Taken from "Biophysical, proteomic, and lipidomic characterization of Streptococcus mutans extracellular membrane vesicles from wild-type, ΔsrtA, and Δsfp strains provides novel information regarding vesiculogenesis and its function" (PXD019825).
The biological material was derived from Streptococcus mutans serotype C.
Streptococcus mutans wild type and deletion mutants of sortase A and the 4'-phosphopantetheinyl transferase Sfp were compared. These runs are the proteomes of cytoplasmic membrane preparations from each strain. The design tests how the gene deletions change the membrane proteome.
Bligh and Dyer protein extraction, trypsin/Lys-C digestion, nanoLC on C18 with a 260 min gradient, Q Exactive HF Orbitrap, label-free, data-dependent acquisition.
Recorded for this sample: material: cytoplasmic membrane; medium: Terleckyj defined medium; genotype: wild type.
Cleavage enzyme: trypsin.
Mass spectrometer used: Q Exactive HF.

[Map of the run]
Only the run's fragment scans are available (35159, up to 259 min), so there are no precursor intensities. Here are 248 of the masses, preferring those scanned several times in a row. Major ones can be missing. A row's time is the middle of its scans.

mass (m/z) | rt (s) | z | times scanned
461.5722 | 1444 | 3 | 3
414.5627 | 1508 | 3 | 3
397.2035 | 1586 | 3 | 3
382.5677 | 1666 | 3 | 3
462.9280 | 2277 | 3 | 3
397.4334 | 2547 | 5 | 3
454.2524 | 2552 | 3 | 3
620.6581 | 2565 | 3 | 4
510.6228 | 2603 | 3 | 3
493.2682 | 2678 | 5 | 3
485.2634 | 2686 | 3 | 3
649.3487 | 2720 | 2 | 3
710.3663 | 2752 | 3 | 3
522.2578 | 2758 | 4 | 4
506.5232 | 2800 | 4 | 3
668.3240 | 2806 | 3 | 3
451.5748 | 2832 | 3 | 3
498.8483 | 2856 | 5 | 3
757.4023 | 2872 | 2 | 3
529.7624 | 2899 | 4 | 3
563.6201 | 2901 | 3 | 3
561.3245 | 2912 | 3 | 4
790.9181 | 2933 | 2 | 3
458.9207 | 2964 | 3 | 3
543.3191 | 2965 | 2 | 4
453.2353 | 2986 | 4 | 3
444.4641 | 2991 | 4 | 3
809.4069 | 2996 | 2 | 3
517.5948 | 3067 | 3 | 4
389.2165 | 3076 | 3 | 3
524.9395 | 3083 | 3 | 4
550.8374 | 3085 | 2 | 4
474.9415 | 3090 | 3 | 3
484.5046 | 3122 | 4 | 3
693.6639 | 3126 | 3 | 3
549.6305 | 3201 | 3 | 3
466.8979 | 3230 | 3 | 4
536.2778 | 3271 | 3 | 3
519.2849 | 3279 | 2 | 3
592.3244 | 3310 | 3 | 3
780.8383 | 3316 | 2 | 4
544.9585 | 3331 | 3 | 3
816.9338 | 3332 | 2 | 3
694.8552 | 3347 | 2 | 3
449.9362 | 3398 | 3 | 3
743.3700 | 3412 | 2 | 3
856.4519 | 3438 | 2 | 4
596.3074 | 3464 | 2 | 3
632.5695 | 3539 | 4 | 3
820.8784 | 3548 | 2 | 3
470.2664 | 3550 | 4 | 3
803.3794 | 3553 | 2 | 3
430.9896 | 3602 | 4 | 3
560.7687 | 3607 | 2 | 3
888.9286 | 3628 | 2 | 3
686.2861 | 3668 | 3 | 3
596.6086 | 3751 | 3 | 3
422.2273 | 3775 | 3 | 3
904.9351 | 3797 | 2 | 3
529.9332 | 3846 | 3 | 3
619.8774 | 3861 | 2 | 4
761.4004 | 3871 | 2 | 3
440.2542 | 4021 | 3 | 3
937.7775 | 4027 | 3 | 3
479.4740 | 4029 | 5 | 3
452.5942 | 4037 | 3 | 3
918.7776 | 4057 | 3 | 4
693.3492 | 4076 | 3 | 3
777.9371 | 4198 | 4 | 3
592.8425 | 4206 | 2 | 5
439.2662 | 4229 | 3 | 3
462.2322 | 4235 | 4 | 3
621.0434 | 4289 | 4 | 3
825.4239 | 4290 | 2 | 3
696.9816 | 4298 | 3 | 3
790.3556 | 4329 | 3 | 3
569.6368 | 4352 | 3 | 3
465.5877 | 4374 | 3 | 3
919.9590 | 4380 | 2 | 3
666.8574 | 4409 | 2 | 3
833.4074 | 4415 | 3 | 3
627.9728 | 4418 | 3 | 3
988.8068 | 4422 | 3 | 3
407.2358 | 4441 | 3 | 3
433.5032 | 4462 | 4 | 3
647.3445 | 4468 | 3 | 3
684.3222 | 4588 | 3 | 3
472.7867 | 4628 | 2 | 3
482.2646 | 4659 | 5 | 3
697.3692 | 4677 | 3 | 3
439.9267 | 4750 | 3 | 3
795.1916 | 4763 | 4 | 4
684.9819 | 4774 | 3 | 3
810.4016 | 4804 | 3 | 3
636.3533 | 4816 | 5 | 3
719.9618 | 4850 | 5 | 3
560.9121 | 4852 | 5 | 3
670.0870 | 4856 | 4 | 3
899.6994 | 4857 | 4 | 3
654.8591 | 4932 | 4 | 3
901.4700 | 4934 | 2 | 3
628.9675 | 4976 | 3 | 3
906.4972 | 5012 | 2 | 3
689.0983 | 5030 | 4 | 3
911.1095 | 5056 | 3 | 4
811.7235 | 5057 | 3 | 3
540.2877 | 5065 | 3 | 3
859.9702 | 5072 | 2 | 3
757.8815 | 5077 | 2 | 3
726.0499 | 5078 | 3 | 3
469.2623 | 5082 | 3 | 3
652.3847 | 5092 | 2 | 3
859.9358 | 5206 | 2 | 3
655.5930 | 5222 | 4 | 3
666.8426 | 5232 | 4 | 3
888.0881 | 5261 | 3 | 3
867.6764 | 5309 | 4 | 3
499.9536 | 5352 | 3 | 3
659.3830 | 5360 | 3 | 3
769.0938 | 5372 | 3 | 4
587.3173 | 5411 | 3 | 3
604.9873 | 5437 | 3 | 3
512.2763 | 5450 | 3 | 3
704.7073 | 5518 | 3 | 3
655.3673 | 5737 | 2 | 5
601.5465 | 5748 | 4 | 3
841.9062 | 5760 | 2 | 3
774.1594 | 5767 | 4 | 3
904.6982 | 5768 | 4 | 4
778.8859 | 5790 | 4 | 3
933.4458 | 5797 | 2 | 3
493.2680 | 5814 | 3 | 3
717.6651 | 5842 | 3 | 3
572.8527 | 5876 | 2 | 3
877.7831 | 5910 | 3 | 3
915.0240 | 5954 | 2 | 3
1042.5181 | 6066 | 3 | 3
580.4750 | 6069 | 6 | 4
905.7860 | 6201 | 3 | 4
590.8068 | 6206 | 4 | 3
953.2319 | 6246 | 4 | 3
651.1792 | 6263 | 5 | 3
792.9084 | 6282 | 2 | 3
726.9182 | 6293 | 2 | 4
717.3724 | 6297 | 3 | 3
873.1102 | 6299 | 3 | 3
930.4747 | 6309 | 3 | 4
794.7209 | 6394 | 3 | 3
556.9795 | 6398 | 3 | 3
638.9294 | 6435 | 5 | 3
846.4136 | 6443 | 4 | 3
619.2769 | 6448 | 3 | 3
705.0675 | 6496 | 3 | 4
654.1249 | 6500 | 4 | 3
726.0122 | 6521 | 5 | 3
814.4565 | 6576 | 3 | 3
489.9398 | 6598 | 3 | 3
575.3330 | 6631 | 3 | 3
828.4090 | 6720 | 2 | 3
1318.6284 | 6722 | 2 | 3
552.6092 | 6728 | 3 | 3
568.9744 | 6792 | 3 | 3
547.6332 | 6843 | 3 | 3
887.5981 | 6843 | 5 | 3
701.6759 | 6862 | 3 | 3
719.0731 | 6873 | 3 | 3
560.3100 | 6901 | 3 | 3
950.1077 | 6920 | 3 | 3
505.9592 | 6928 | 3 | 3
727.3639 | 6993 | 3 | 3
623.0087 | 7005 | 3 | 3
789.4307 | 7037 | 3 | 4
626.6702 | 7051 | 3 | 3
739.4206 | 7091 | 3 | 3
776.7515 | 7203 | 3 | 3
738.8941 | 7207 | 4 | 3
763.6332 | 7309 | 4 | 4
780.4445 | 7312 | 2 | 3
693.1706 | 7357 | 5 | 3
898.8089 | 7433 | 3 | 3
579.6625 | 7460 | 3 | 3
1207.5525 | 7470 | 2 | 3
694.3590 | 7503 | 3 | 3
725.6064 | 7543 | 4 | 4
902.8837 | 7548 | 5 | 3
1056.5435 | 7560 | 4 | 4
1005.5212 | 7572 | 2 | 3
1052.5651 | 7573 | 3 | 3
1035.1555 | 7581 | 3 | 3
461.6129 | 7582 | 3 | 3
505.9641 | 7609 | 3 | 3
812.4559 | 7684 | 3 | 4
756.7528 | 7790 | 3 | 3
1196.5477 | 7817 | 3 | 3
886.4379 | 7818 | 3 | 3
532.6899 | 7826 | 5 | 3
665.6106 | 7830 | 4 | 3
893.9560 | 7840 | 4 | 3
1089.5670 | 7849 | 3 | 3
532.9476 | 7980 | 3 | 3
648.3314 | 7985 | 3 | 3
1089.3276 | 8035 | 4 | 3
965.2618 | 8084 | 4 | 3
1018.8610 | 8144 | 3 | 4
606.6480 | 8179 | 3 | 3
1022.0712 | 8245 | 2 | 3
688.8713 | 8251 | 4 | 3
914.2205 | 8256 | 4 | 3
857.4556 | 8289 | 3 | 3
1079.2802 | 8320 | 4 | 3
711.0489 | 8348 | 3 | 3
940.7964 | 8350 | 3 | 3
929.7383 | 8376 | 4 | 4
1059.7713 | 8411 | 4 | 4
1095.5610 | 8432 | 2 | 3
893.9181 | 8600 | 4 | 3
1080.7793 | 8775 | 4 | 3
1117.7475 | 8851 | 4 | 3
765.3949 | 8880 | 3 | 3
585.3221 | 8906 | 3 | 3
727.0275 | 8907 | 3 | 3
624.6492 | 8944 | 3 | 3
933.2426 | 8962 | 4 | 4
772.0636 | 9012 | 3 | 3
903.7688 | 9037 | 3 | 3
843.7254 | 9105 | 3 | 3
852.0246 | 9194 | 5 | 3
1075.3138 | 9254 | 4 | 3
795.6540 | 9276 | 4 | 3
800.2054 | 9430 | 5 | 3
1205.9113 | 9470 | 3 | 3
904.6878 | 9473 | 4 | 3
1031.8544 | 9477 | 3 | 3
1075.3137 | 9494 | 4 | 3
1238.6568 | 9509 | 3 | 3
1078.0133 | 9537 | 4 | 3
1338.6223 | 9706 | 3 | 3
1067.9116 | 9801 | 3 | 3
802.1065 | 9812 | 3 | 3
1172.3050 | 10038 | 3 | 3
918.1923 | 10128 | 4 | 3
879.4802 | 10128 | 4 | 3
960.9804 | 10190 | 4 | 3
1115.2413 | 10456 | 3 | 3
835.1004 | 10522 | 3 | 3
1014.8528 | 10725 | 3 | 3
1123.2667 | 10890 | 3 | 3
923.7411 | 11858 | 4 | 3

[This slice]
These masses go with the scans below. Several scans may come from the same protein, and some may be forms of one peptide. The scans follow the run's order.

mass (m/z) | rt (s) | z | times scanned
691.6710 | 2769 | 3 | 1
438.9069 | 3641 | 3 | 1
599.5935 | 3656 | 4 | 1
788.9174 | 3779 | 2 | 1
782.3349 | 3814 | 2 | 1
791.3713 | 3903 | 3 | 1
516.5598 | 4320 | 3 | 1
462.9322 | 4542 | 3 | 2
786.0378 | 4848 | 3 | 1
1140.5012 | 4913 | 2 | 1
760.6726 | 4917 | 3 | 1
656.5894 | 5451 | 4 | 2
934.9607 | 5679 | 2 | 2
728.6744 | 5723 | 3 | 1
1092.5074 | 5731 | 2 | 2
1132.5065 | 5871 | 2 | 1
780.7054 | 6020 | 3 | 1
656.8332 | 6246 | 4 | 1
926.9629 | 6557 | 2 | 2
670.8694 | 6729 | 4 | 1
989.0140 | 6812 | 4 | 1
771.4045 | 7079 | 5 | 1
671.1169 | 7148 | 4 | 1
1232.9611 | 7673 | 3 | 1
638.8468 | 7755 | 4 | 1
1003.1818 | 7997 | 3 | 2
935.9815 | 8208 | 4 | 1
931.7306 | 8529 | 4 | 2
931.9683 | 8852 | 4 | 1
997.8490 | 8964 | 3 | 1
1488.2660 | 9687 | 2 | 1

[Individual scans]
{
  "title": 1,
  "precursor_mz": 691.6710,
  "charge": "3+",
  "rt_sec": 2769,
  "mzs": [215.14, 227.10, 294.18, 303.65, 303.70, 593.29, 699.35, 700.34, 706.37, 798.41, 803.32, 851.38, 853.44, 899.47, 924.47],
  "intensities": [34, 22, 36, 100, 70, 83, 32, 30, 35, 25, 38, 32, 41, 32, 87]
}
Peptide call: EIKPEMDSDKTVANGYFK selected as M+1, probability 90%
Source protein: Zinc ABC transporter substrate-binding protein AdcA (IGS65_001820, A0AAX1K462)
Annotated peaks: 215.14 a2; 294.18 y2; 699.35 y6; 798.41 y7; 851.38 y15^2; 899.47 y8

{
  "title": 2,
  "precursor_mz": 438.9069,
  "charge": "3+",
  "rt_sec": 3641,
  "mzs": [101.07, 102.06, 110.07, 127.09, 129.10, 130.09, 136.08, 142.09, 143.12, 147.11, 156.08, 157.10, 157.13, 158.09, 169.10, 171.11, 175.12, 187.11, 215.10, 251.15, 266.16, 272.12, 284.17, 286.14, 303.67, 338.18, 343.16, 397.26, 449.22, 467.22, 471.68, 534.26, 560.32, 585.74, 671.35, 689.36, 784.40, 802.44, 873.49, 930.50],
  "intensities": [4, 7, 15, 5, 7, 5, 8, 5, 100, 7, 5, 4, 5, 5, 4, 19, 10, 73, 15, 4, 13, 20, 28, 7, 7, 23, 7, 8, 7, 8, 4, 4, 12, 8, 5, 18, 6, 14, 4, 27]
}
Peptide call: GLDVGAIEYIHK, probability 99%
Source protein: ABC transporter ATP-binding protein (IGS65_002670, A0AAX1K4I4)
Annotated peaks: 102.06 immonium E; 110.07 immonium H; 129.10 y1-18; 130.09 y1-17; 136.08 immonium Y; 143.12 a2; 147.11 y1; 157.10 internal-VG; 171.11 b2; 187.11 internal-DV-28; 215.10 internal-DV; 251.15 internal-IH; 266.16 y2-18; 272.12 internal-DVG; 284.17 y2; 286.14 b3; 343.16 internal-DVGA; 397.26 y3; 560.32 y4; 671.35 y5-18; 689.36 y5; 802.44 y6; 873.49 y7; 930.50 y8

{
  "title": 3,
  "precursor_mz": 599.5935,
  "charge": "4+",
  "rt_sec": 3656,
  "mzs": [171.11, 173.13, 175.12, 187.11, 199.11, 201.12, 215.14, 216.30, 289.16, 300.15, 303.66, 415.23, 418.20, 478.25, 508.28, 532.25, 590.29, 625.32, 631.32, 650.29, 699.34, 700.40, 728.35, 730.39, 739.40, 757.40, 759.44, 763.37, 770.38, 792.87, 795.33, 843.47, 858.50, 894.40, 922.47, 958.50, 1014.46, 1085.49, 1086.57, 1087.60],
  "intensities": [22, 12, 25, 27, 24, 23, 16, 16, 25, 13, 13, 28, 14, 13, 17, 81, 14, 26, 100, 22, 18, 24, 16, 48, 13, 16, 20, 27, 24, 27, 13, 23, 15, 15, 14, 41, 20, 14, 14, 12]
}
Peptide call: TPTKPKETILSIKDLVVNENR, probability 99%
Source protein: a variant or close relative of ABC transporter ATP-binding protein (IGS65_002670, A0AAX1K4I4)
Annotated peaks: 171.11 a2; 173.13 internal-LS-28; 175.12 y1; 199.11 b2; 201.12 internal-LS; 215.14 internal-TI; 289.16 y2; 300.15 b3; 418.20 y3; 508.28 b5-17; 532.25 y4; 631.32 y5; 700.40 y12^2; 730.39 y6; 843.47 y7; 958.50 y8

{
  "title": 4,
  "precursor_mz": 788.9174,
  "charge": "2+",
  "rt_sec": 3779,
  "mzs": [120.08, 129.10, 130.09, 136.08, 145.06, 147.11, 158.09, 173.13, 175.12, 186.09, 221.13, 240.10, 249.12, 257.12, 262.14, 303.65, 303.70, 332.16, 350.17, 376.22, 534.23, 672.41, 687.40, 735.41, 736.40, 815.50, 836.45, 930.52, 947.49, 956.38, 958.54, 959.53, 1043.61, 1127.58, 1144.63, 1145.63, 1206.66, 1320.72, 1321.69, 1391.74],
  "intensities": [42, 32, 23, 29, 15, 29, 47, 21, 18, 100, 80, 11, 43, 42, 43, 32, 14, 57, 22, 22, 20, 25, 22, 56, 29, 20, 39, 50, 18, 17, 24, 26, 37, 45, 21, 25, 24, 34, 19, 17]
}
Peptide call: NAANYIDKLQALDK, probability 99%
Source protein: Zinc ABC transporter substrate-binding protein AdcA (IGS65_001820, A0AAX1K462)
Annotated peaks: 129.10 y1-18; 130.09 y1-17; 136.08 immonium Y; 147.11 y1; 158.09 a2; 186.09 b2; 240.10 b3-17; 257.12 b3; 262.14 y2; 534.23 b5; 687.40 y6; 815.50 y7; 930.52 y8; 1043.61 y9; 1206.66 y10; 1320.72 y11; 1391.74 y12

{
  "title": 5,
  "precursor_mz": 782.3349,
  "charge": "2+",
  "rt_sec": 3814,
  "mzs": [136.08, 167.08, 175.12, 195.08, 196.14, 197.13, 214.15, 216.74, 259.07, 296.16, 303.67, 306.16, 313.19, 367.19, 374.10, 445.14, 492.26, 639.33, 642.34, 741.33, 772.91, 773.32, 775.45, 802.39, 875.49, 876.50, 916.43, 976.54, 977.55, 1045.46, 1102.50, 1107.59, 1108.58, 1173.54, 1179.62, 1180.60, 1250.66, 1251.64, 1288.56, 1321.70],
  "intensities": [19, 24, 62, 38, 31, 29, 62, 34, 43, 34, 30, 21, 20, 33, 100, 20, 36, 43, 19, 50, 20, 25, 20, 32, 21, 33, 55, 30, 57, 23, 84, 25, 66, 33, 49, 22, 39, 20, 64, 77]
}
Peptide call: QM[Oxidation]DAGENYFSVMR, probability 99%
Source protein: Zinc ABC transporter substrate-binding protein AdcA (IGS65_001820, A0AAX1K462)
Annotated peaks: 136.08 immonium Y; 175.12 y1; 259.07 b2-17; 306.16 y2; 374.10 b3-17; 445.14 b4-17; 492.26 y4; 639.33 y5; 773.32 prec-18^2; 802.39 y6; 916.43 y7; 1102.50 y9; 1173.54 y10; 1288.56 y11

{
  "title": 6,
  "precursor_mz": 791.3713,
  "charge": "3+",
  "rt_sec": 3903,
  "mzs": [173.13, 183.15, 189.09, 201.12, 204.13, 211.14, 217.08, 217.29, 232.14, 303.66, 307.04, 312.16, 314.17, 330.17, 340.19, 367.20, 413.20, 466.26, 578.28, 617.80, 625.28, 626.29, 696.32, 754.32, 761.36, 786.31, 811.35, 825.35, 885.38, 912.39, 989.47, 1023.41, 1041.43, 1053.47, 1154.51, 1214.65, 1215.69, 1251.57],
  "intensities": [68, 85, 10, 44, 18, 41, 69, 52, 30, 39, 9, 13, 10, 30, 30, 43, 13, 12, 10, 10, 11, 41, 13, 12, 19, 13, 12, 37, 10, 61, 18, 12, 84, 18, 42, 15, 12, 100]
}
Peptide call: SIETVEVSGTTSQDLAEM[Oxidation]M[Oxidation]VGR, probability 90%
Source protein: ABC transporter ATP-binding protein (IGS65_002670, A0AAX1K4I4)
Annotated peaks: 173.13 a2; 201.12 b2; 232.14 y2; 312.16 b3-18; 314.17 internal-LAE; 330.17 b3; 413.20 b4-18; 625.28 y5; 754.32 y6; 761.36 y7-64; 825.35 y7; 989.47 y9-64; 1053.47 y9

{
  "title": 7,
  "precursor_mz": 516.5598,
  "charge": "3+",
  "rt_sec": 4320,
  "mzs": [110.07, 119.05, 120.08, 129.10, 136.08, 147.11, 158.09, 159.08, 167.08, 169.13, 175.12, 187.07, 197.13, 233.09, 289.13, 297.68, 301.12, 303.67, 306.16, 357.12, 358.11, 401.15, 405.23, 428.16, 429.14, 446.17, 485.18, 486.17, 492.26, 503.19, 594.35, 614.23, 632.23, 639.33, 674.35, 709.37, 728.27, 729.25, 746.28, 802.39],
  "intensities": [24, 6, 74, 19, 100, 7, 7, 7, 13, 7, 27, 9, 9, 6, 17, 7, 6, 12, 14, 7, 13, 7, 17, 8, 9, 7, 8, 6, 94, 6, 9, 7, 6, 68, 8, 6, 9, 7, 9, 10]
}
Against scan 5, the neutral mass is about 16.00 Da lighter. Shared peaks include that scan's y1, y2, y4, y5 and y6.
Peptide call: QMDAGENYFSVMR, probability 99%
Source protein: Zinc ABC transporter substrate-binding protein AdcA (IGS65_001820, A0AAX1K462)
Annotated peaks: 120.08 immonium F; 136.08 immonium Y; 158.09 y1-17; 159.08 internal-DA-28; 175.12 y1; 187.07 internal-DA; 289.13 y2-17; 301.12 internal-GEN; 306.16 y2; 357.12 b3-18; 358.11 b3-17; 405.23 y3; 428.16 b4-18; 429.14 b4-17; 446.17 b4; 485.18 b5-18; 486.17 b5-17; 492.26 y4; 503.19 b5; 614.23 b6-18; 632.23 b6; 639.33 y5; 728.27 b7-18; 729.25 b7-17; 746.28 b7; 802.39 y6

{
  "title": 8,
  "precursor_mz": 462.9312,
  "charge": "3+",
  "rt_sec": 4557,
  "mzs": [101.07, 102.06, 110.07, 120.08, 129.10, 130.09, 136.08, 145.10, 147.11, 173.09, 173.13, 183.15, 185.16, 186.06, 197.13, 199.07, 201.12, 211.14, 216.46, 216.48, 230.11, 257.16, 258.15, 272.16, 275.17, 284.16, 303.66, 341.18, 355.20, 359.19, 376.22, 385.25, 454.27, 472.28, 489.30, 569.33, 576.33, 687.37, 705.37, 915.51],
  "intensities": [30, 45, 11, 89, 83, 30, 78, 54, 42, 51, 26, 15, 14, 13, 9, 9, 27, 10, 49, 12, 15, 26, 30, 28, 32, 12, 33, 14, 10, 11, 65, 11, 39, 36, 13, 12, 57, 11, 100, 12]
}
Peptide call: TAVLSPLESLTQK, probability 99%
Source protein: Zinc ABC transporter substrate-binding protein AdcA (IGS65_001820, A0AAX1K462)
Annotated peaks: 101.07 immonium Q; 102.06 immonium E; 129.10 y1-18; 130.09 y1-17; 145.10 a2; 147.11 y1; 173.09 b2; 173.13 internal-LS-28; 183.15 internal-PL-28; 201.12 internal-LS; 211.14 internal-PL; 230.11 internal-TQ; 257.16 y2-18; 258.15 y2-17; 272.16 b3; 275.17 y2; 359.19 y3-17; 376.22 y3; 385.25 b4; 454.27 b5-18; 472.28 b5; 489.30 y4; 569.33 b6; 576.33 y5; 687.37 y6-18; 705.37 y6; 915.51 y8

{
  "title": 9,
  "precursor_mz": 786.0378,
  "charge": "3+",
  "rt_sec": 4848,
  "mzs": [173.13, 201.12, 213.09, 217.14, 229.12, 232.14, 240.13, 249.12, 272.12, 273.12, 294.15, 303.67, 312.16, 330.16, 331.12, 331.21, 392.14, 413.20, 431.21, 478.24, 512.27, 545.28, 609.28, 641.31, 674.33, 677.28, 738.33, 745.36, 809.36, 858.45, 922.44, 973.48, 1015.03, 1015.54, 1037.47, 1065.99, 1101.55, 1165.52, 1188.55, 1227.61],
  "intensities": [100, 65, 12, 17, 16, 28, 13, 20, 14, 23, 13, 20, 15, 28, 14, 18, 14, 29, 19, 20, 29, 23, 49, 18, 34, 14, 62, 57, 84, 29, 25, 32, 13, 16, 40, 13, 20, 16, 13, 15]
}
Against scan 6, this peptide measures about 16.00 Da lighter. Recurring here: that scan's b2, b3 and y2. Shifted by that mass: that scan's y5 to 609.28, y6 to 738.33, y7 to 809.36, y9 to 1037.47.
Peptide call: SIETVEVSGTTSQDLAEMM[Oxidation]VGR, probability 95%
Source protein: ABC transporter ATP-binding protein (IGS65_002670, A0AAX1K4I4)
Annotated peaks: 173.13 a2; 201.12 b2; 229.12 internal-VE; 232.14 y2; 312.16 b3-18; 330.16 b3; 331.12 internal-SQD; 331.21 y3; 413.20 b4-18; 431.21 b4; 478.24 y4; 512.27 b5-18; 545.28 y5-64; 609.28 y5; 641.31 b6-18; 674.33 y6-64; 738.33 y6; 745.36 y7-64; 809.36 y7; 858.45 y8-64; 922.44 y8; 973.48 y9-64; 1037.47 y9; 1165.52 y10

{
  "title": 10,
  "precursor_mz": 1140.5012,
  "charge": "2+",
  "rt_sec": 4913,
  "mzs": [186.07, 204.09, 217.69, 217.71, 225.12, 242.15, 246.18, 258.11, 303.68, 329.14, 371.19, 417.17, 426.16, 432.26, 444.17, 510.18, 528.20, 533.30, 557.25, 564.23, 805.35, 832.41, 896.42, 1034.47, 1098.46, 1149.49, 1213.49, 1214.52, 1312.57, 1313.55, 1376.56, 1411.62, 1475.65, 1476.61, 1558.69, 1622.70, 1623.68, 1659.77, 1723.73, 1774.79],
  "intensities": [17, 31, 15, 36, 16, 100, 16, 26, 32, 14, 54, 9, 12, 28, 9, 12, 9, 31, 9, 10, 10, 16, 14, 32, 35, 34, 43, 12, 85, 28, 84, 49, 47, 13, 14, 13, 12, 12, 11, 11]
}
Peptide call: IQEADTFVYDSDSM[Oxidation]ETWVK, probability 99%
Source protein: Zinc ABC transporter substrate-binding protein AdcA (IGS65_001820, A0AAX1K462)
Annotated peaks: 225.12 b2-17; 242.15 b2; 246.18 y2; 258.11 internal-QE; 329.14 internal-QEA; 371.19 b3; 432.26 y3; 533.30 y4; 557.25 b5; 832.41 y7-64; 896.42 y7; 1034.47 y9-64; 1098.46 y9; 1213.49 y10; 1312.57 y11-64; 1376.56 y11; 1411.62 y12-64; 1475.65 y12; 1558.69 y13-64; 1622.70 y13; 1723.73 y14

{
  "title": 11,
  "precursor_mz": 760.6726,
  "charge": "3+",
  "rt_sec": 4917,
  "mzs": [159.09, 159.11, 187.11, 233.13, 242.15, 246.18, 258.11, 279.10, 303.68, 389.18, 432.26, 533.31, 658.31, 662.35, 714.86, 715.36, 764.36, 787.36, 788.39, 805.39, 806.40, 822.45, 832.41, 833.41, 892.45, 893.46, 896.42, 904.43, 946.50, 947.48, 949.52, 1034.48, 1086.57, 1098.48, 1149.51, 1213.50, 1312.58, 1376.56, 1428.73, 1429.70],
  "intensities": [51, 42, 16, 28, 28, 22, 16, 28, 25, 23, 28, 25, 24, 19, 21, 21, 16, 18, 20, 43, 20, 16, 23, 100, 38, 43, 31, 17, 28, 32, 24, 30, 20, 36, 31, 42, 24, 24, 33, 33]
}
The same neutral mass as scan 10, in a different charge state and at about the same time. Shared peaks include that scan's b2, y2, y3, y4, y7, y9, y10 and y11.
Peptide call: IQEADTFVYDSDSM[Oxidation]ETWVK, probability 99%
Source protein: Zinc ABC transporter substrate-binding protein AdcA (IGS65_001820, A0AAX1K462)
Annotated peaks: 159.09 immonium W; 242.15 b2; 246.18 y2; 432.26 y3; 533.31 y4; 658.31 b6; 662.35 y5; 787.36 b7-18; 896.42 y7; 904.43 b8; 1034.48 y9-64; 1098.48 y9; 1149.51 y10-64; 1213.50 y10; 1376.56 y11

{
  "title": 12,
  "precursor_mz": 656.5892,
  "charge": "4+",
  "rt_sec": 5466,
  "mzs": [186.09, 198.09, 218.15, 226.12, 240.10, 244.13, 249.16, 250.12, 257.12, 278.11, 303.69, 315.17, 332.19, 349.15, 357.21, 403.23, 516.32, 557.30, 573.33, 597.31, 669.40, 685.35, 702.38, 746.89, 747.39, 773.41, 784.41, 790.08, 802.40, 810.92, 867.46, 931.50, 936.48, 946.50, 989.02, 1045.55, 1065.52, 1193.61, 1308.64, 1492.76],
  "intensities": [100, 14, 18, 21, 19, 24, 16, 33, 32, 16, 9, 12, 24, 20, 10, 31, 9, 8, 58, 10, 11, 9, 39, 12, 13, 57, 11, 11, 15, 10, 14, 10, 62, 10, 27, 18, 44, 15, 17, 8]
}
Relative to scan 4, the neutral mass is about 1046.51 Da heavier. The peaks in common include that scan's b2 and b3. Shifted by that mass: scan 4's y1 to 1193.61 (y11 here), y2 to 1308.64 (y12 here).
Peptide call: NAANYIDKLQALDKEYAEGLANAK, probability 99%
Source protein: Zinc ABC transporter substrate-binding protein AdcA (IGS65_001820, A0AAX1K462)
Annotated peaks: 186.09 b2; 218.15 y2; 240.10 b3-17; 244.13 internal-DK; 250.12 internal-NY-28; 257.12 b3; 278.11 internal-NY; 315.17 y3-17; 332.19 y3; 349.15 internal-ANY; 357.21 internal-IDK; 403.23 y4; 516.32 y5; 573.33 y6; 597.31 y11^2; 685.35 y7-17; 702.38 y7; 746.89 y14^2; 747.39 y14^2+i; 773.41 y8; 802.40 y15-17^2; 810.92 y15^2; 867.46 y16^2; 931.50 y17^2; 936.48 y9; 989.02 y18^2; 1045.55 y19^2; 1065.52 y10; 1193.61 y11; 1308.64 y12; 1492.76 y14

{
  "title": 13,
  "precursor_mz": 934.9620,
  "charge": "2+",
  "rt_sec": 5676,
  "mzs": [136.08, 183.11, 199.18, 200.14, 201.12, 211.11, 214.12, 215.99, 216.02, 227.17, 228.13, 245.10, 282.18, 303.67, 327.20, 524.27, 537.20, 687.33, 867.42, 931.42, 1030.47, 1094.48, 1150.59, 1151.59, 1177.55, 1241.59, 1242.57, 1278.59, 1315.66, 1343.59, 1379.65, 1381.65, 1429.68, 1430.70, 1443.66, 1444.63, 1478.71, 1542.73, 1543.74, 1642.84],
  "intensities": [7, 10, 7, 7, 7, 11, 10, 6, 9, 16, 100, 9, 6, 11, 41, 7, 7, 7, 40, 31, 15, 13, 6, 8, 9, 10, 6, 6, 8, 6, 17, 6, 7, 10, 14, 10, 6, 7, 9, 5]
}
Peptide call: LNVVTTFYPM[Oxidation]YEFTK, probability 99%
Source protein: Zinc ABC transporter substrate-binding protein AdcA (IGS65_001820, A0AAX1K462)
Annotated peaks: 136.08 immonium Y; 183.11 internal-VT-18; 200.14 a2; 201.12 internal-VT; 211.11 b2-17; 214.12 internal-NV; 228.13 b2; 245.10 internal-PM[Oxidation]; 327.20 b3; 524.27 y4; 537.20 internal-PM[Oxidation]YE; 687.33 y5; 867.42 y7-64; 931.42 y7; 1094.48 y8; 1177.55 y9-64; 1379.65 y11-64; 1443.66 y11; 1478.71 y12-64; 1542.73 y12; 1543.74 y12+i

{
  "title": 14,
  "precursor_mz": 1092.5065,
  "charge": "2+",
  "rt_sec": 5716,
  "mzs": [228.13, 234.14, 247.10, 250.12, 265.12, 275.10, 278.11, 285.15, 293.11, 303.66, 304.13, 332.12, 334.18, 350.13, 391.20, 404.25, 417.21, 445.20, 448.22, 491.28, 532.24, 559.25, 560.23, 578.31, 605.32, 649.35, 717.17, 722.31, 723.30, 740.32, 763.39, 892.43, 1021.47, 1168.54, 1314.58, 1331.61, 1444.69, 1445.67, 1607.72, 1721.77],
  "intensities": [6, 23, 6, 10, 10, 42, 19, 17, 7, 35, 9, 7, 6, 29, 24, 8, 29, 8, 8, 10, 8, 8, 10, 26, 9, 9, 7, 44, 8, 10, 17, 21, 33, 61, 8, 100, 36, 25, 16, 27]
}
Peptide call: EYGINYIYFEENASSAVSK, probability 99%
Source protein: Zinc ABC transporter substrate-binding protein AdcA (IGS65_001820, A0AAX1K462)
Annotated peaks: 228.13 internal-IN; 234.14 y2; 250.12 internal-NY-28; 265.12 a2; 275.10 b2-18; 278.11 internal-NY; 285.15 internal-GIN; 293.11 b2; 332.12 b3-18; 334.18 internal-YGI; 350.13 b3; 391.20 internal-INY; 404.25 y4; 445.20 b4-18; 448.22 internal-YGIN; 491.28 y5; 559.25 b5-18; 560.23 b5-17; 578.31 y6; 649.35 y7; 722.31 b6-18; 723.30 b6-17; 740.32 b6; 763.39 y8; 892.43 y9; 1021.47 y10; 1168.54 y11; 1314.58 y12-17; 1331.61 y12; 1444.69 y13; 1607.72 y14; 1721.77 y15

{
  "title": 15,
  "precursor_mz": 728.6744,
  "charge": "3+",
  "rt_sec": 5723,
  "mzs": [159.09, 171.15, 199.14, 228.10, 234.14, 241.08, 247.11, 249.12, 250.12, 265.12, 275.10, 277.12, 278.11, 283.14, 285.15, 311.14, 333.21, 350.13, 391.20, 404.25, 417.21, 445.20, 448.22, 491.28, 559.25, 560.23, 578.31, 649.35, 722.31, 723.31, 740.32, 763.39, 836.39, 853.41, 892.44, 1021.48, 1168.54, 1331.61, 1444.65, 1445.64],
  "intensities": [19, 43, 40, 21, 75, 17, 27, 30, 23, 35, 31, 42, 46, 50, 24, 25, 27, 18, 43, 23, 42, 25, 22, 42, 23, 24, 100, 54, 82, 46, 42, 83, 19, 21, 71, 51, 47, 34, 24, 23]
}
Same neutral mass as scan 14, in a different charge state and at about the same time. Shared peaks include that scan's y5, y6, y7, y8, y9, y10, y11 and y12.
Peptide call: EYGINYIYFEENASSAVSK, probability 99%
Source protein: Zinc ABC transporter substrate-binding protein AdcA (IGS65_001820, A0AAX1K462)
Annotated peaks: 234.14 y2; 249.12 internal-FE-28; 250.12 internal-NY-28; 265.12 a2; 275.10 b2-18; 277.12 internal-FE; 278.11 internal-NY; 283.14 internal-YF-28; 285.15 internal-GIN; 311.14 internal-YF; 333.21 y3; 350.13 b3; 391.20 internal-INY; 404.25 y4; 445.20 b4-18; 448.22 internal-YGIN; 491.28 y5; 559.25 b5-18; 560.23 b5-17; 578.31 y6; 649.35 y7; 722.31 b6-18; 740.32 b6; 763.39 y8; 836.39 b7-17; 853.41 b7; 892.44 y9; 1021.48 y10; 1168.54 y11; 1331.61 y12

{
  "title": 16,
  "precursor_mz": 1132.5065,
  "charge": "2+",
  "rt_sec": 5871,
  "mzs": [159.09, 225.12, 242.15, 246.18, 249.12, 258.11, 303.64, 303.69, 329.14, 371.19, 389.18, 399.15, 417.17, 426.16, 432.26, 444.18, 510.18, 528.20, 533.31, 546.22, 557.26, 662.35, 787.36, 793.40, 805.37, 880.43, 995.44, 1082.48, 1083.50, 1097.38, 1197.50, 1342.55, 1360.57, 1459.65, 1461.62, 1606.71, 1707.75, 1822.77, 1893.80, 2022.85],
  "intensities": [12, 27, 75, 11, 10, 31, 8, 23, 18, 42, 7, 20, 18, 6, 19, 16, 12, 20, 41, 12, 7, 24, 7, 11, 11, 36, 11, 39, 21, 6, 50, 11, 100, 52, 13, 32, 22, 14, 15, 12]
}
Relative to scan 10, the neutral mass is about 15.99 Da lighter. Recurring here: that scan's b2, b3, b5, y2, y3 and y4. Shifted by that mass: that scan's y7 to 880.43, y9 to 1082.48, y10 to 1197.50, y11 to 1360.57, y12 to 1459.65.
Peptide call: IQEADTFVYDSDSMETWVK, probability 99%
Source protein: Zinc ABC transporter substrate-binding protein AdcA (IGS65_001820, A0AAX1K462)
Annotated peaks: 159.09 immonium W; 225.12 b2-17; 242.15 b2; 246.18 y2; 249.12 internal-TF; 258.11 internal-QE; 329.14 internal-QEA; 371.19 b3; 432.26 y3; 444.18 internal-QEAD; 533.31 y4; 557.26 b5; 662.35 y5; 787.36 b7-18; 793.40 y6; 805.37 b7; 880.43 y7; 995.44 y8; 1082.48 y9; 1197.50 y10; 1342.55 y11-18; 1360.57 y11; 1459.65 y12; 1606.71 y13; 1707.75 y14; 1822.77 y15; 1893.80 y16; 2022.85 y17

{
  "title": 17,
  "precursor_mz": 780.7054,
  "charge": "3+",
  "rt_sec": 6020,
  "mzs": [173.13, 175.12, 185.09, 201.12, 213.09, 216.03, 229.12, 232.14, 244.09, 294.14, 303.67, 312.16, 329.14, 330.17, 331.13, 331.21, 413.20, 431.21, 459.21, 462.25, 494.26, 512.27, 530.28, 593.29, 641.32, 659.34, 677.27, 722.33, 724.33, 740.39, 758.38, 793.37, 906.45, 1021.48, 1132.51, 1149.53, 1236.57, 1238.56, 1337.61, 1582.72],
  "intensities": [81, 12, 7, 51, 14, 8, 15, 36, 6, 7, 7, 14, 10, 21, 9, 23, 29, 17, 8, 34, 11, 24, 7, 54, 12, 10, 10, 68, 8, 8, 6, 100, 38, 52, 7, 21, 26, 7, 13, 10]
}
Compared with scan 9, this peptide measures about 16.00 Da lighter. Recurring here: that scan's b2, b3, b4, y2 and y3. Moved by the same mass: scan 9's y4 to 462.25, y5 to 593.29, y6 to 722.33, y7 to 793.37, y8 to 906.45.
Peptide call: SIETVEVSGTTSQDLAEMMVGR, probability 99%
Source protein: ABC transporter ATP-binding protein (IGS65_002670, A0AAX1K4I4)
Annotated peaks: 173.13 a2; 175.12 y1; 201.12 b2; 229.12 internal-VE; 232.14 y2; 244.09 internal-QD; 312.16 b3-18; 330.17 b3; 331.13 internal-SQD; 331.21 y3; 413.20 b4-18; 431.21 b4; 459.21 internal-ETVE; 462.25 y4; 512.27 b5-18; 530.28 b5; 593.29 y5; 641.32 b6-18; 722.33 y6; 740.39 b7-18; 793.37 y7; 906.45 y8; 1021.48 y9; 1132.51 y10-17; 1149.53 y10; 1236.57 y11; 1337.61 y12; 1582.72 y15

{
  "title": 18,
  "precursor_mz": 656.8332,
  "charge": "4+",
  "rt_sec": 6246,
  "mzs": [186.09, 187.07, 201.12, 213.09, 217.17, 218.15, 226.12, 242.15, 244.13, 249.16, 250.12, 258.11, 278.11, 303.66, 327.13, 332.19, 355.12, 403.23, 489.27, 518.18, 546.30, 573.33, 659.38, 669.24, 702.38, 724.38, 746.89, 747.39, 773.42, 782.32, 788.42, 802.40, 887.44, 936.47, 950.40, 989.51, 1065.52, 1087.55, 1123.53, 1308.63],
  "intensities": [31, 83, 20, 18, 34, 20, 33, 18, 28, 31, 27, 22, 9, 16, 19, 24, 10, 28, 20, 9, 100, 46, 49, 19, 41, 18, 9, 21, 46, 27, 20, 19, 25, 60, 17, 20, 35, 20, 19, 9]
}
Compared with scan 12, this peptide measures about 0.98 Da heavier. The peaks in common include scan 12's y4, y6, y7, y8, y9, y10, y12 and y14^2. Shifted by that mass: that scan's b3 to 258.11.
Peptide call: N[Deamidated]AANYIDKLQALDKEYAEGLANAK, probability 85% or NAAN[Deamidated]YIDKLQALDKEYAEGLANAK, probability 10%
Same sequence; the site is what is uncertain.
Source protein: Zinc ABC transporter substrate-binding protein AdcA (IGS65_001820, A0AAX1K462)
Annotated peaks (top candidate): 186.09 internal-AN; 187.07 b2; 201.12 y2-17; 218.15 y2; 242.15 internal-LQ; 244.13 internal-DK; 250.12 internal-NY-28; 258.11 b3; 278.11 internal-NY; 332.19 y3; 355.12 b4-17; 403.23 y4; 518.18 b5-17; 573.33 y6; 702.38 y7; 746.89 y14^2; 773.42 y8; 802.40 y15-17^2; 936.47 y9; 1065.52 y10; 1308.63 y12

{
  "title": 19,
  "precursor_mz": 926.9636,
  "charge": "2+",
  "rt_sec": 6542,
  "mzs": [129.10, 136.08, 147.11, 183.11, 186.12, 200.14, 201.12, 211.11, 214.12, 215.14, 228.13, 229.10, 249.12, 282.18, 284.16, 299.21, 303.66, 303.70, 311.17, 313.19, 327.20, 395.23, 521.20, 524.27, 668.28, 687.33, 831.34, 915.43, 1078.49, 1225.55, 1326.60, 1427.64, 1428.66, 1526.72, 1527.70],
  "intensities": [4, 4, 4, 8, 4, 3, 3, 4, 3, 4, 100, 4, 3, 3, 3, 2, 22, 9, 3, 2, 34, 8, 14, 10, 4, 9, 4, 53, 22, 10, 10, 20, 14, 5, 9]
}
Compared with scan 13, the neutral mass is about 16.00 Da lighter. Shared peaks include scan 13's b2, b3, y4 and y5. Moved by the same mass: that scan's y7 to 915.43, y8 to 1078.49, y11 to 1427.64, y12 to 1526.72.
Peptide call: LNVVTTFYPMYEFTK, probability 99%
Source protein: Zinc ABC transporter substrate-binding protein AdcA (IGS65_001820, A0AAX1K462)
Annotated peaks: 129.10 y1-18; 136.08 immonium Y; 147.11 y1; 183.11 internal-VT-18; 186.12 internal-NV-28; 200.14 a2; 201.12 internal-VT; 211.11 b2-17; 214.12 internal-NV; 228.13 b2; 229.10 internal-PM; 249.12 internal-TF; 299.21 a3; 313.19 internal-NVV; 327.20 b3; 395.23 y3; 521.20 internal-PMYE; 524.27 y4; 668.28 internal-PMYEF; 687.33 y5; 915.43 y7; 1078.49 y8; 1225.55 y9; 1326.60 y10; 1427.64 y11; 1526.72 y12

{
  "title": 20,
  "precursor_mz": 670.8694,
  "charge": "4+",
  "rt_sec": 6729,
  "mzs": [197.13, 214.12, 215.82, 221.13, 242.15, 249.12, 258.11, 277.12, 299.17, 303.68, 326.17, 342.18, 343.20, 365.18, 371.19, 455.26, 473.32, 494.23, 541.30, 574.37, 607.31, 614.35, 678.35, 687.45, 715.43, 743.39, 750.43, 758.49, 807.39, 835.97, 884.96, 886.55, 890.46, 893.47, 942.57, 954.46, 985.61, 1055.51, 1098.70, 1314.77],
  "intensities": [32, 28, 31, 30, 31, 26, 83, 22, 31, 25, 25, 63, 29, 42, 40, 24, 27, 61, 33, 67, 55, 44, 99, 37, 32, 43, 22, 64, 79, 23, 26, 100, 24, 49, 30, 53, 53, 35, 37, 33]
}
Peptide call: AGEIIGIAGIDGNGQSELVQAITGLRK, probability 99%
Source protein: ABC transporter ATP-binding protein (IGS65_002670, A0AAX1K4I4)
Annotated peaks: 242.15 internal-GIA; 258.11 b3; 299.17 internal-VQA; 343.20 a4; 371.19 b4; 473.32 y4; 541.30 b6; 574.37 y5; 687.45 y6; 750.43 y14^2; 758.49 y7; 835.97 y16^2; 884.96 y17-17^2; 886.55 y8; 893.47 y17^2; 985.61 y9; 1098.70 y10; 1314.77 y12
Probably co-isolated: VNQIGTLTETFEAIEM[Oxidation]AK, charge 3, m/z 671.01; its peaks: 214.12 b2; 342.18 b3; 365.18 y3; 455.26 b4; 494.23 y4; 607.31 y5; 678.35 y6; 807.39 y7; 954.46 y8; 1055.51 y9

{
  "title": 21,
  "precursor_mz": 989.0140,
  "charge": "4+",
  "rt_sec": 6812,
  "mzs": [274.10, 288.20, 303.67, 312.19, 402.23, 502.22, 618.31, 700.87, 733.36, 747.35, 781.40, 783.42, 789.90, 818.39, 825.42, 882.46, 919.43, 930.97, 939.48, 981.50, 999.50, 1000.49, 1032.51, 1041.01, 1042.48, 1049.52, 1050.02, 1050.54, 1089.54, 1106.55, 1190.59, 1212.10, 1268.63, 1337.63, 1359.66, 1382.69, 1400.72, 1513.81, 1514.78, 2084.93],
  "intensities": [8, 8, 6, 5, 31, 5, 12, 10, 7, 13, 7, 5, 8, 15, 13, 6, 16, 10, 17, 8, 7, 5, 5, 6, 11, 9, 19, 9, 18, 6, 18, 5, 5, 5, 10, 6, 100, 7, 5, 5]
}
Peptide call: QKSFVTQHAAFGYLALDYGLTQIPITGLTAESEPSAK, probability 90%
Source protein: Zinc ABC transporter substrate-binding protein AdcA (IGS65_001820, A0AAX1K462)
Annotated peaks: 312.19 internal-PIT; 402.23 y4; 618.31 y6; 700.87 y14^2; 733.36 b13^2; 747.35 y7; 781.40 b14-17^2; 789.90 b14^2; 818.39 y8; 825.42 b15^2; 919.43 y9; 930.97 b17-17^2; 939.48 b17^2; 1041.01 b19-17^2; 1049.52 b19^2; 1050.02 b19^2+i; 1089.54 y11; 1190.59 y12; 1212.10 b22-17^2; 1268.63 b23-17^2; 1400.72 y14; 1513.81 y15

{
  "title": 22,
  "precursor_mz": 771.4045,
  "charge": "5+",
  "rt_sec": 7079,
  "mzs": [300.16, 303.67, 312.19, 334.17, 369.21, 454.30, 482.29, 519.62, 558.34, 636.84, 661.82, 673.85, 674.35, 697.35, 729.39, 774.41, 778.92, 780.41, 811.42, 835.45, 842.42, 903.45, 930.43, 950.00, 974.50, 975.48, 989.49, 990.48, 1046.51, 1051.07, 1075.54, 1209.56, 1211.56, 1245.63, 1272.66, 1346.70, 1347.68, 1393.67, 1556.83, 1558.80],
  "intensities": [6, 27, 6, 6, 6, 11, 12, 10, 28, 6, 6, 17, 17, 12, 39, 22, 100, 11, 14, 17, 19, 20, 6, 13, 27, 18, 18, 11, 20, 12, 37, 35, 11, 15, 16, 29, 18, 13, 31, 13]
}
Peptide call: SFVTQHAAFGYLALDYGLTQIPITGLTAESEPSAKR, probability 99%
Source protein: Zinc ABC transporter substrate-binding protein AdcA (IGS65_001820, A0AAX1K462)
Annotated peaks: 300.16 internal-ALD; 312.19 internal-PIT; 334.17 b3; 369.21 internal-PITG; 482.29 internal-PITGL; 519.62 y15^3; 558.34 y5; 661.82 b12^2; 673.85 y13^2; 674.35 y13^2+i; 697.35 b13^2; 774.41 y7; 778.92 y15^2; 811.42 b15^2; 835.45 y16^2; 842.42 b8; 903.45 y8; 950.00 y18^2; 974.50 y9; 989.49 b9; 1046.51 b10; 1075.54 y10; 1209.56 b11; 1245.63 y12; 1346.70 y13; 1393.67 b13; 1556.83 y15

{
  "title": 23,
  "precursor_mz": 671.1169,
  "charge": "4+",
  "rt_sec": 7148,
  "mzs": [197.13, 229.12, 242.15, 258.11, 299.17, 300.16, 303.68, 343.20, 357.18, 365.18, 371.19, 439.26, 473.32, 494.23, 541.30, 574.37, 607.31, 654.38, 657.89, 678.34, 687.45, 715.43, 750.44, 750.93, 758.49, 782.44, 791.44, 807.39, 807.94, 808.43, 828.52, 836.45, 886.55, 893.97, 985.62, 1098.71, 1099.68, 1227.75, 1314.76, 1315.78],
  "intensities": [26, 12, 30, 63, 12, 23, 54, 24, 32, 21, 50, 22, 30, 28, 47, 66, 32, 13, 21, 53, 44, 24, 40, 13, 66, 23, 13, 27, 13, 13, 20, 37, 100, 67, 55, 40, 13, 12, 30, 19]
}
Against scan 20, this peptide measures about 0.99 Da heavier. The peaks in common include that scan's y5, y6, y7, y8, y9, y10, y12 and y14^2. Moved by the same mass, divided by the ion's charge: that scan's y16^2 to 836.45, y17^2 to 893.97.
Peptide call: AGEIIGIAGIDGN[Deamidated]GQSELVQAITGLRK, probability 90%
Source protein: ABC transporter ATP-binding protein (IGS65_002670, A0AAX1K4I4)
Annotated peaks: 229.12 internal-ID; 242.15 internal-GIA; 258.11 b3; 299.17 internal-VQA; 300.16 internal-GEI; 343.20 a4; 357.18 internal-AGID; 371.19 b4; 473.32 y4; 541.30 b6; 574.37 y5; 654.38 b7; 657.89 y12^2; 687.45 y6; 750.44 y14^2; 758.49 y7; 782.44 b9; 807.94 y15^2; 836.45 y16^2; 886.55 y8; 893.97 y17^2; 985.62 y9; 1098.71 y10; 1227.75 y11; 1314.76 y12

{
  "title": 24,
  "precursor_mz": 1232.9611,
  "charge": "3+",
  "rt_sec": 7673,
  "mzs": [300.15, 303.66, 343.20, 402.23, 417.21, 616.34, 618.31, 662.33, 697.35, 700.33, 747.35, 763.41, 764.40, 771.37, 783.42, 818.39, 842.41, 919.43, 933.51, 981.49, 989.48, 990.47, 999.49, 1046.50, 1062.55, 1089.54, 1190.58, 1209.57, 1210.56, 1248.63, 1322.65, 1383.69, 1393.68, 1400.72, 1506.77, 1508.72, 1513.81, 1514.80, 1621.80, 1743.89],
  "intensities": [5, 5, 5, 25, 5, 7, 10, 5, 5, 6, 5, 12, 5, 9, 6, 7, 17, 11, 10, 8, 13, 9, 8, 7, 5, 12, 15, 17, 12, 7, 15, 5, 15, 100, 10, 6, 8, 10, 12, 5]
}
Compared with scan 22, this peptide measures about 156.12 Da lighter. The peaks in common include that scan's b8, b9, b10, b11, b13 and b13^2. Moved by the same mass: that scan's y9 to 818.39 (y8 here), y10 to 919.43 (y9 here), y13 to 1190.58 (y12 here), y15 to 1400.72 (y14 here).
Peptide call: SFVTQHAAFGYLALDYGLTQIPITGLTAESEPSAK, probability 99%
Source protein: Zinc ABC transporter substrate-binding protein AdcA (IGS65_001820, A0AAX1K462)
Annotated peaks: 300.15 internal-ALD; 343.20 internal-LTQ; 402.23 y4; 417.21 b4-18; 618.31 y6; 697.35 b13^2; 700.33 b6; 747.35 y7; 771.37 b7; 818.39 y8; 842.41 b8; 919.43 y9; 989.48 b9; 1046.50 b10; 1089.54 y11; 1190.58 y12; 1209.57 b11; 1322.65 b12; 1383.69 y14-17; 1393.68 b13; 1400.72 y14; 1506.77 b14; 1513.81 y15; 1514.80 y15+i; 1621.80 b15

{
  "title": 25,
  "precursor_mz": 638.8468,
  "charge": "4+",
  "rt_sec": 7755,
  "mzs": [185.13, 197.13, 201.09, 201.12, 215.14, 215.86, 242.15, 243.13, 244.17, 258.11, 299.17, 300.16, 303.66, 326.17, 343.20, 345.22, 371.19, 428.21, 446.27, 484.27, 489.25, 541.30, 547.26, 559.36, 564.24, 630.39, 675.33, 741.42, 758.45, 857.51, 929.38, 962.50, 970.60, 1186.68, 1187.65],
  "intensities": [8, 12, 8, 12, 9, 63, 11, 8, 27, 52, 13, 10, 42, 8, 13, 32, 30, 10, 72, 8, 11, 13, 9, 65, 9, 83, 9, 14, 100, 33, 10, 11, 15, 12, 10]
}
Against scan 20, the neutral mass is about 128.09 Da lighter. Recurring here: that scan's b3, b4 and b6. Moved by the same mass: that scan's y4 to 345.22 (y3 here), y5 to 446.27 (y4 here), y6 to 559.36 (y5 here), y7 to 630.39 (y6 here), y8 to 758.45 (y7 here).
Peptide call: AGEIIGIAGIDGNGQSELVQAITGLR, probability 90%
Source protein: ABC transporter ATP-binding protein (IGS65_002670, A0AAX1K4I4)
Annotated peaks: 185.13 internal-IA; 242.15 internal-GIA; 243.13 internal-EI; 258.11 b3; 299.17 internal-VQA; 300.16 internal-GEI; 343.20 a4; 345.22 y3; 371.19 b4; 446.27 y4; 484.27 b5; 541.30 b6; 559.36 y5; 630.39 y6; 741.42 y7-17; 758.45 y7; 857.51 y8; 970.60 y9; 1186.68 y11

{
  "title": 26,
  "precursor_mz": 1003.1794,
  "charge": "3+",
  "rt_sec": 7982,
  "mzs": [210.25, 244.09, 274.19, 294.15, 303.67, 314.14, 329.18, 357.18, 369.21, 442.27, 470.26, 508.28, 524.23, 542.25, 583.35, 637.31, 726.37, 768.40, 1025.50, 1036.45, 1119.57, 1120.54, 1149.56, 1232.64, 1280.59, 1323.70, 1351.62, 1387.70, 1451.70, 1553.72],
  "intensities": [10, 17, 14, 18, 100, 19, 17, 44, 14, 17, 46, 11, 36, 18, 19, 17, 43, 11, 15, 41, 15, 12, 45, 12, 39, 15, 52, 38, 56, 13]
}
Peptide call: GADILIFDEPTAVLTPSEIQELM[Oxidation]TIM[Oxidation]K, probability 90%
Source protein: ABC transporter ATP-binding protein (IGS65_002670, A0AAX1K4I4)
Annotated peaks: 244.09 b3; 294.15 y2; 314.14 internal-PSE; 329.18 a4; 357.18 b4; 369.21 internal-PTAV; 442.27 a5; 470.26 b5; 508.28 y4; 583.35 b6; 637.31 y5-18; 726.37 y12^2; 768.40 y6; 1025.50 y8; 1451.70 y12

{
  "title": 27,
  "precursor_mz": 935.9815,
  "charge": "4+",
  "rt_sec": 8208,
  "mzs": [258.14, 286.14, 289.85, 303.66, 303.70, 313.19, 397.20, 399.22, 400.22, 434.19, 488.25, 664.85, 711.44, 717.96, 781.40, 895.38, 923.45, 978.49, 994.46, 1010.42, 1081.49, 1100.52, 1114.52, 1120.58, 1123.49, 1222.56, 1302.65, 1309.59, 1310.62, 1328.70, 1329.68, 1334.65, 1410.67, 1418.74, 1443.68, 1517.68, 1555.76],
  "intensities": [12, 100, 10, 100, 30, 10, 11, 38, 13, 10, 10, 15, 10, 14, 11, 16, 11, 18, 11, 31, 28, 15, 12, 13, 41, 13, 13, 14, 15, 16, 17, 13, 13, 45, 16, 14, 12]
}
Peptide call: DGLILELTM[Oxidation]AENLALQTYYKDPLSHNGVLNYSK selected as M+1, probability 55% or anything else, probability 45%
Source protein: ABC transporter ATP-binding protein (IGS65_002670, A0AAX1K4I4), if the peptide is right
Annotated peaks: 258.14 a3; 286.14 b3; 313.19 internal-ALQ; 397.20 y3; 399.22 b4; 664.85 y12^2; 1120.58 y19^2; 1302.65 b23-18^2; 1328.70 y12

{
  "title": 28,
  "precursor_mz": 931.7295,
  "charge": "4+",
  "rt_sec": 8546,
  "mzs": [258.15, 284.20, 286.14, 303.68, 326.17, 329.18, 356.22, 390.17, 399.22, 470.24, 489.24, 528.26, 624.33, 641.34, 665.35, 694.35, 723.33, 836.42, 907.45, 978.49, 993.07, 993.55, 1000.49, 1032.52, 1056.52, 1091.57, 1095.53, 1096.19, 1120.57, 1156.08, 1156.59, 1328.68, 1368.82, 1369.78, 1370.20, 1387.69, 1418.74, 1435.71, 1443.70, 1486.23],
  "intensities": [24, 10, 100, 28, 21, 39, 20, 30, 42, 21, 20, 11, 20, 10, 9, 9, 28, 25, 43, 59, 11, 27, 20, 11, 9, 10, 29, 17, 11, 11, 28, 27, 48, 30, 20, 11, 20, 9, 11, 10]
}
Peptide call: DGLILELTMAENLALQTYYKDPLSHNGVLNYSK, probability 90%
Source protein: ABC transporter ATP-binding protein (IGS65_002670, A0AAX1K4I4)
Annotated peaks: 258.15 a3; 284.20 internal-GLI; 286.14 b3; 326.17 internal-DPL; 356.22 internal-ILE; 399.22 b4; 624.33 y5; 641.34 b6; 1120.57 y19^2; 1156.08 y20^2; 1156.59 y20^2+i; 1328.68 y12; 1443.70 y13
Probably co-isolated: SIMGVMSLGVGQGADVTITAEGADADDAIAAINETMTK, charge 4, m/z 931.70; its peaks: 723.33 y6; 836.42 y7; 907.45 y8; 978.49 y9; 1032.52 b11; 1091.57 y10

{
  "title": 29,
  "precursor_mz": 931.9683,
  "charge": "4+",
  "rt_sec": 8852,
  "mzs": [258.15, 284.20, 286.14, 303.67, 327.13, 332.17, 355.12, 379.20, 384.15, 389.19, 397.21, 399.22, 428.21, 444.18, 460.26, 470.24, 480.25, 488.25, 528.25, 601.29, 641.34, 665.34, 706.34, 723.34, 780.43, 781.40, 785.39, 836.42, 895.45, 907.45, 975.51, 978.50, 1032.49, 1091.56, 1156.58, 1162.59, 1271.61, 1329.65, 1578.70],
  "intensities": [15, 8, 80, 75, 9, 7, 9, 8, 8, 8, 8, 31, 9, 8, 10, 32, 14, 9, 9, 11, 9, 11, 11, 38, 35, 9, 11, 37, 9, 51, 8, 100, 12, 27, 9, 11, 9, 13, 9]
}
Compared with scan 28, the neutral mass is about 0.96 Da heavier. Recurring here: scan 28's b3, b4 and b6. Shifted by that mass, divided by the ion's charge: that scan's y20^2 to 1156.58.
Peptide call: DGLILELTMAENLALQTYYKDPLSHN[Deamidated]GVLNYSK, probability 85% or anything else, probability 15%
Source protein: ABC transporter ATP-binding protein (IGS65_002670, A0AAX1K4I4)
Annotated peaks: 258.15 a3; 284.20 internal-GLI; 286.14 b3; 379.20 y3-18; 397.21 y3; 399.22 b4; 428.21 internal-AENL; 641.34 b6; 665.34 y12^2; 780.43 y7; 895.45 y8; 1156.58 y20^2

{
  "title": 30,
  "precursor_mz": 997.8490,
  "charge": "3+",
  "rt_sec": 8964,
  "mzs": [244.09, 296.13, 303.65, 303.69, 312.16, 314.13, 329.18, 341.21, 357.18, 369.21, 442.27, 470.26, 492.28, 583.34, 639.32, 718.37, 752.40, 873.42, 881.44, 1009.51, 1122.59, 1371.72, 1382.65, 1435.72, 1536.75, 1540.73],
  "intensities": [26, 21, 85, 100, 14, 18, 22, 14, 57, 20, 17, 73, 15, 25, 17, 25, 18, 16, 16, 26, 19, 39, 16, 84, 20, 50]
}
Against scan 26, the neutral mass is about 15.99 Da lighter. Recurring here: scan 26's b3, b4, b5 and b6. Moved by the same mass, divided by the ion's charge: scan 26's y4 to 492.28, y6 to 752.40, y8 to 1009.51, y12 to 1435.72, y12^2 to 718.37.
Peptide call: GADILIFDEPTAVLTPSEIQELM[Oxidation]TIMK, probability 85% or anything else, probability 15%
Source protein: ABC transporter ATP-binding protein (IGS65_002670, A0AAX1K4I4)
Annotated peaks: 244.09 b3; 296.13 internal-PSE-18; 314.13 internal-PSE; 329.18 a4; 357.18 b4; 369.21 internal-PTAV; 442.27 a5; 470.26 b5; 492.28 y4; 583.34 b6; 639.32 y5; 718.37 y12^2; 752.40 y6; 881.44 y7; 1009.51 y8; 1122.59 y9; 1371.72 y12-64; 1435.72 y12; 1536.75 y13

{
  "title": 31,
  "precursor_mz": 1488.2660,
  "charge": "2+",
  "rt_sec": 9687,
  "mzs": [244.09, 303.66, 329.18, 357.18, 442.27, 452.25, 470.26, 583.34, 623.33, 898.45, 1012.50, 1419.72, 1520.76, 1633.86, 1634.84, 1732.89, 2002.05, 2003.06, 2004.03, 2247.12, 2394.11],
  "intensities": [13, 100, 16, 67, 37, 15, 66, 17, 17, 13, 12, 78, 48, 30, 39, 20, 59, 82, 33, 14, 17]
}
Relative to scan 30, this peptide measures about 16.01 Da lighter. Recurring here: scan 30's b3, b4, b5 and b6. Moved by the same mass: that scan's y12 to 1419.72, y13 to 1520.76.
Peptide call: GADILIFDEPTAVLTPSEIQELMTIMK, probability 90%
Source protein: ABC transporter ATP-binding protein (IGS65_002670, A0AAX1K4I4)
Annotated peaks: 244.09 b3; 329.18 a4; 357.18 b4; 442.27 a5; 452.25 b5-18; 470.26 b5; 583.34 b6; 623.33 y5; 1419.72 y12; 1520.76 y13; 1633.86 y14; 1732.89 y15; 2002.05 y18; 2003.06 y18+i

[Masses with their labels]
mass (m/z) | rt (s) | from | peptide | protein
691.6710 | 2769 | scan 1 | EIKPEMDSDKTVANGYFK selected as M+1 | Zinc ABC transporter substrate-binding protein AdcA (A0AAX1K462)
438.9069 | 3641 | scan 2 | GLDVGAIEYIHK | ABC transporter ATP-binding protein (A0AAX1K4I4)
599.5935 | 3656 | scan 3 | TPTKPKETILSIKDLVVNENR | a variant or close relative of ABC transporter ATP-binding protein (A0AAX1K4I4)
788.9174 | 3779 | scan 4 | NAANYIDKLQALDK | Zinc ABC transporter substrate-binding protein AdcA (A0AAX1K462)
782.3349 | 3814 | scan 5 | QM[Oxidation]DAGENYFSVMR | Zinc ABC transporter substrate-binding protein AdcA (A0AAX1K462)
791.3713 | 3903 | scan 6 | SIETVEVSGTTSQDLAEM[Oxidation]M[Oxidation]VGR | ABC transporter ATP-binding protein (A0AAX1K4I4)
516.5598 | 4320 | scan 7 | QMDAGENYFSVMR | Zinc ABC transporter substrate-binding protein AdcA (A0AAX1K462)
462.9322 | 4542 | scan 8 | TAVLSPLESLTQK | Zinc ABC transporter substrate-binding protein AdcA (A0AAX1K462)
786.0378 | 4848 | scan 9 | SIETVEVSGTTSQDLAEMM[Oxidation]VGR | ABC transporter ATP-binding protein (A0AAX1K4I4)
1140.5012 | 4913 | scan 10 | IQEADTFVYDSDSM[Oxidation]ETWVK | Zinc ABC transporter substrate-binding protein AdcA (A0AAX1K462)
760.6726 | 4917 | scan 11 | IQEADTFVYDSDSM[Oxidation]ETWVK | Zinc ABC transporter substrate-binding protein AdcA (A0AAX1K462)
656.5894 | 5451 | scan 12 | NAANYIDKLQALDKEYAEGLANAK | Zinc ABC transporter substrate-binding protein AdcA (A0AAX1K462)
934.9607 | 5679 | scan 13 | LNVVTTFYPM[Oxidation]YEFTK | Zinc ABC transporter substrate-binding protein AdcA (A0AAX1K462)
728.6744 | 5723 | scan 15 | EYGINYIYFEENASSAVSK | Zinc ABC transporter substrate-binding protein AdcA (A0AAX1K462)
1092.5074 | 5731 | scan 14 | EYGINYIYFEENASSAVSK | Zinc ABC transporter substrate-binding protein AdcA (A0AAX1K462)
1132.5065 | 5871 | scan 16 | IQEADTFVYDSDSMETWVK | Zinc ABC transporter substrate-binding protein AdcA (A0AAX1K462)
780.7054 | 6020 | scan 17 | SIETVEVSGTTSQDLAEMMVGR | ABC transporter ATP-binding protein (A0AAX1K4I4)
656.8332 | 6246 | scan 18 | N[Deamidated]AANYIDKLQALDKEYAEGLANAK (site uncertain) | Zinc ABC transporter substrate-binding protein AdcA (A0AAX1K462)
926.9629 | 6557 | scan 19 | LNVVTTFYPMYEFTK | Zinc ABC transporter substrate-binding protein AdcA (A0AAX1K462)
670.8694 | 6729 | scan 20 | AGEIIGIAGIDGNGQSELVQAITGLRK | ABC transporter ATP-binding protein (A0AAX1K4I4)
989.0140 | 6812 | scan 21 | QKSFVTQHAAFGYLALDYGLTQIPITGLTAESEPSAK | Zinc ABC transporter substrate-binding protein AdcA (A0AAX1K462)
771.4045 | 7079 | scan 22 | SFVTQHAAFGYLALDYGLTQIPITGLTAESEPSAKR | Zinc ABC transporter substrate-binding protein AdcA (A0AAX1K462)
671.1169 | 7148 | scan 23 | AGEIIGIAGIDGN[Deamidated]GQSELVQAITGLRK | ABC transporter ATP-binding protein (A0AAX1K4I4)
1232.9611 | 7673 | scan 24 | SFVTQHAAFGYLALDYGLTQIPITGLTAESEPSAK | Zinc ABC transporter substrate-binding protein AdcA (A0AAX1K462)
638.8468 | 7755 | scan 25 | AGEIIGIAGIDGNGQSELVQAITGLR | ABC transporter ATP-binding protein (A0AAX1K4I4)
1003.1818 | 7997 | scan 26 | GADILIFDEPTAVLTPSEIQELM[Oxidation]TIM[Oxidation]K | ABC transporter ATP-binding protein (A0AAX1K4I4)
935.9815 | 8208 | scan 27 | DGLILELTM[Oxidation]AENLALQTYYKDPLSHNGVLNYSK selected as M+1 (uncertain) | ABC transporter ATP-binding protein (A0AAX1K4I4), if the peptide is right
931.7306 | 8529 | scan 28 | DGLILELTMAENLALQTYYKDPLSHNGVLNYSK | ABC transporter ATP-binding protein (A0AAX1K4I4)
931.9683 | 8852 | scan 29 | DGLILELTMAENLALQTYYKDPLSHN[Deamidated]GVLNYSK | ABC transporter ATP-binding protein (A0AAX1K4I4)
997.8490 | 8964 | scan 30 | GADILIFDEPTAVLTPSEIQELM[Oxidation]TIMK | ABC transporter ATP-binding protein (A0AAX1K4I4)
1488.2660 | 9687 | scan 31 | GADILIFDEPTAVLTPSEIQELMTIMK | ABC transporter ATP-binding protein (A0AAX1K4I4)

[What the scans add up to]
- Scans 1, 4, 5, 7, 8, 10, 11, 12, 13, 14, 15, 16, 18, 19, 21, 22 and 24: 11 peptides of Zinc ABC transporter substrate-binding protein AdcA (IGS65_001820, A0AAX1K462). These scans cover residues 36-50, 82-100, 176-237, 247-265, 275-300 and 316-333 of its 505 residues.
- Scans 2, 3, 6, 9, 17, 20, 23, 25, 26, 28, 29, 30 and 31: 7 peptides of ABC transporter ATP-binding protein (IGS65_002670, A0AAX1K4I4) or of its close relatives. Scan 27 may belong here too.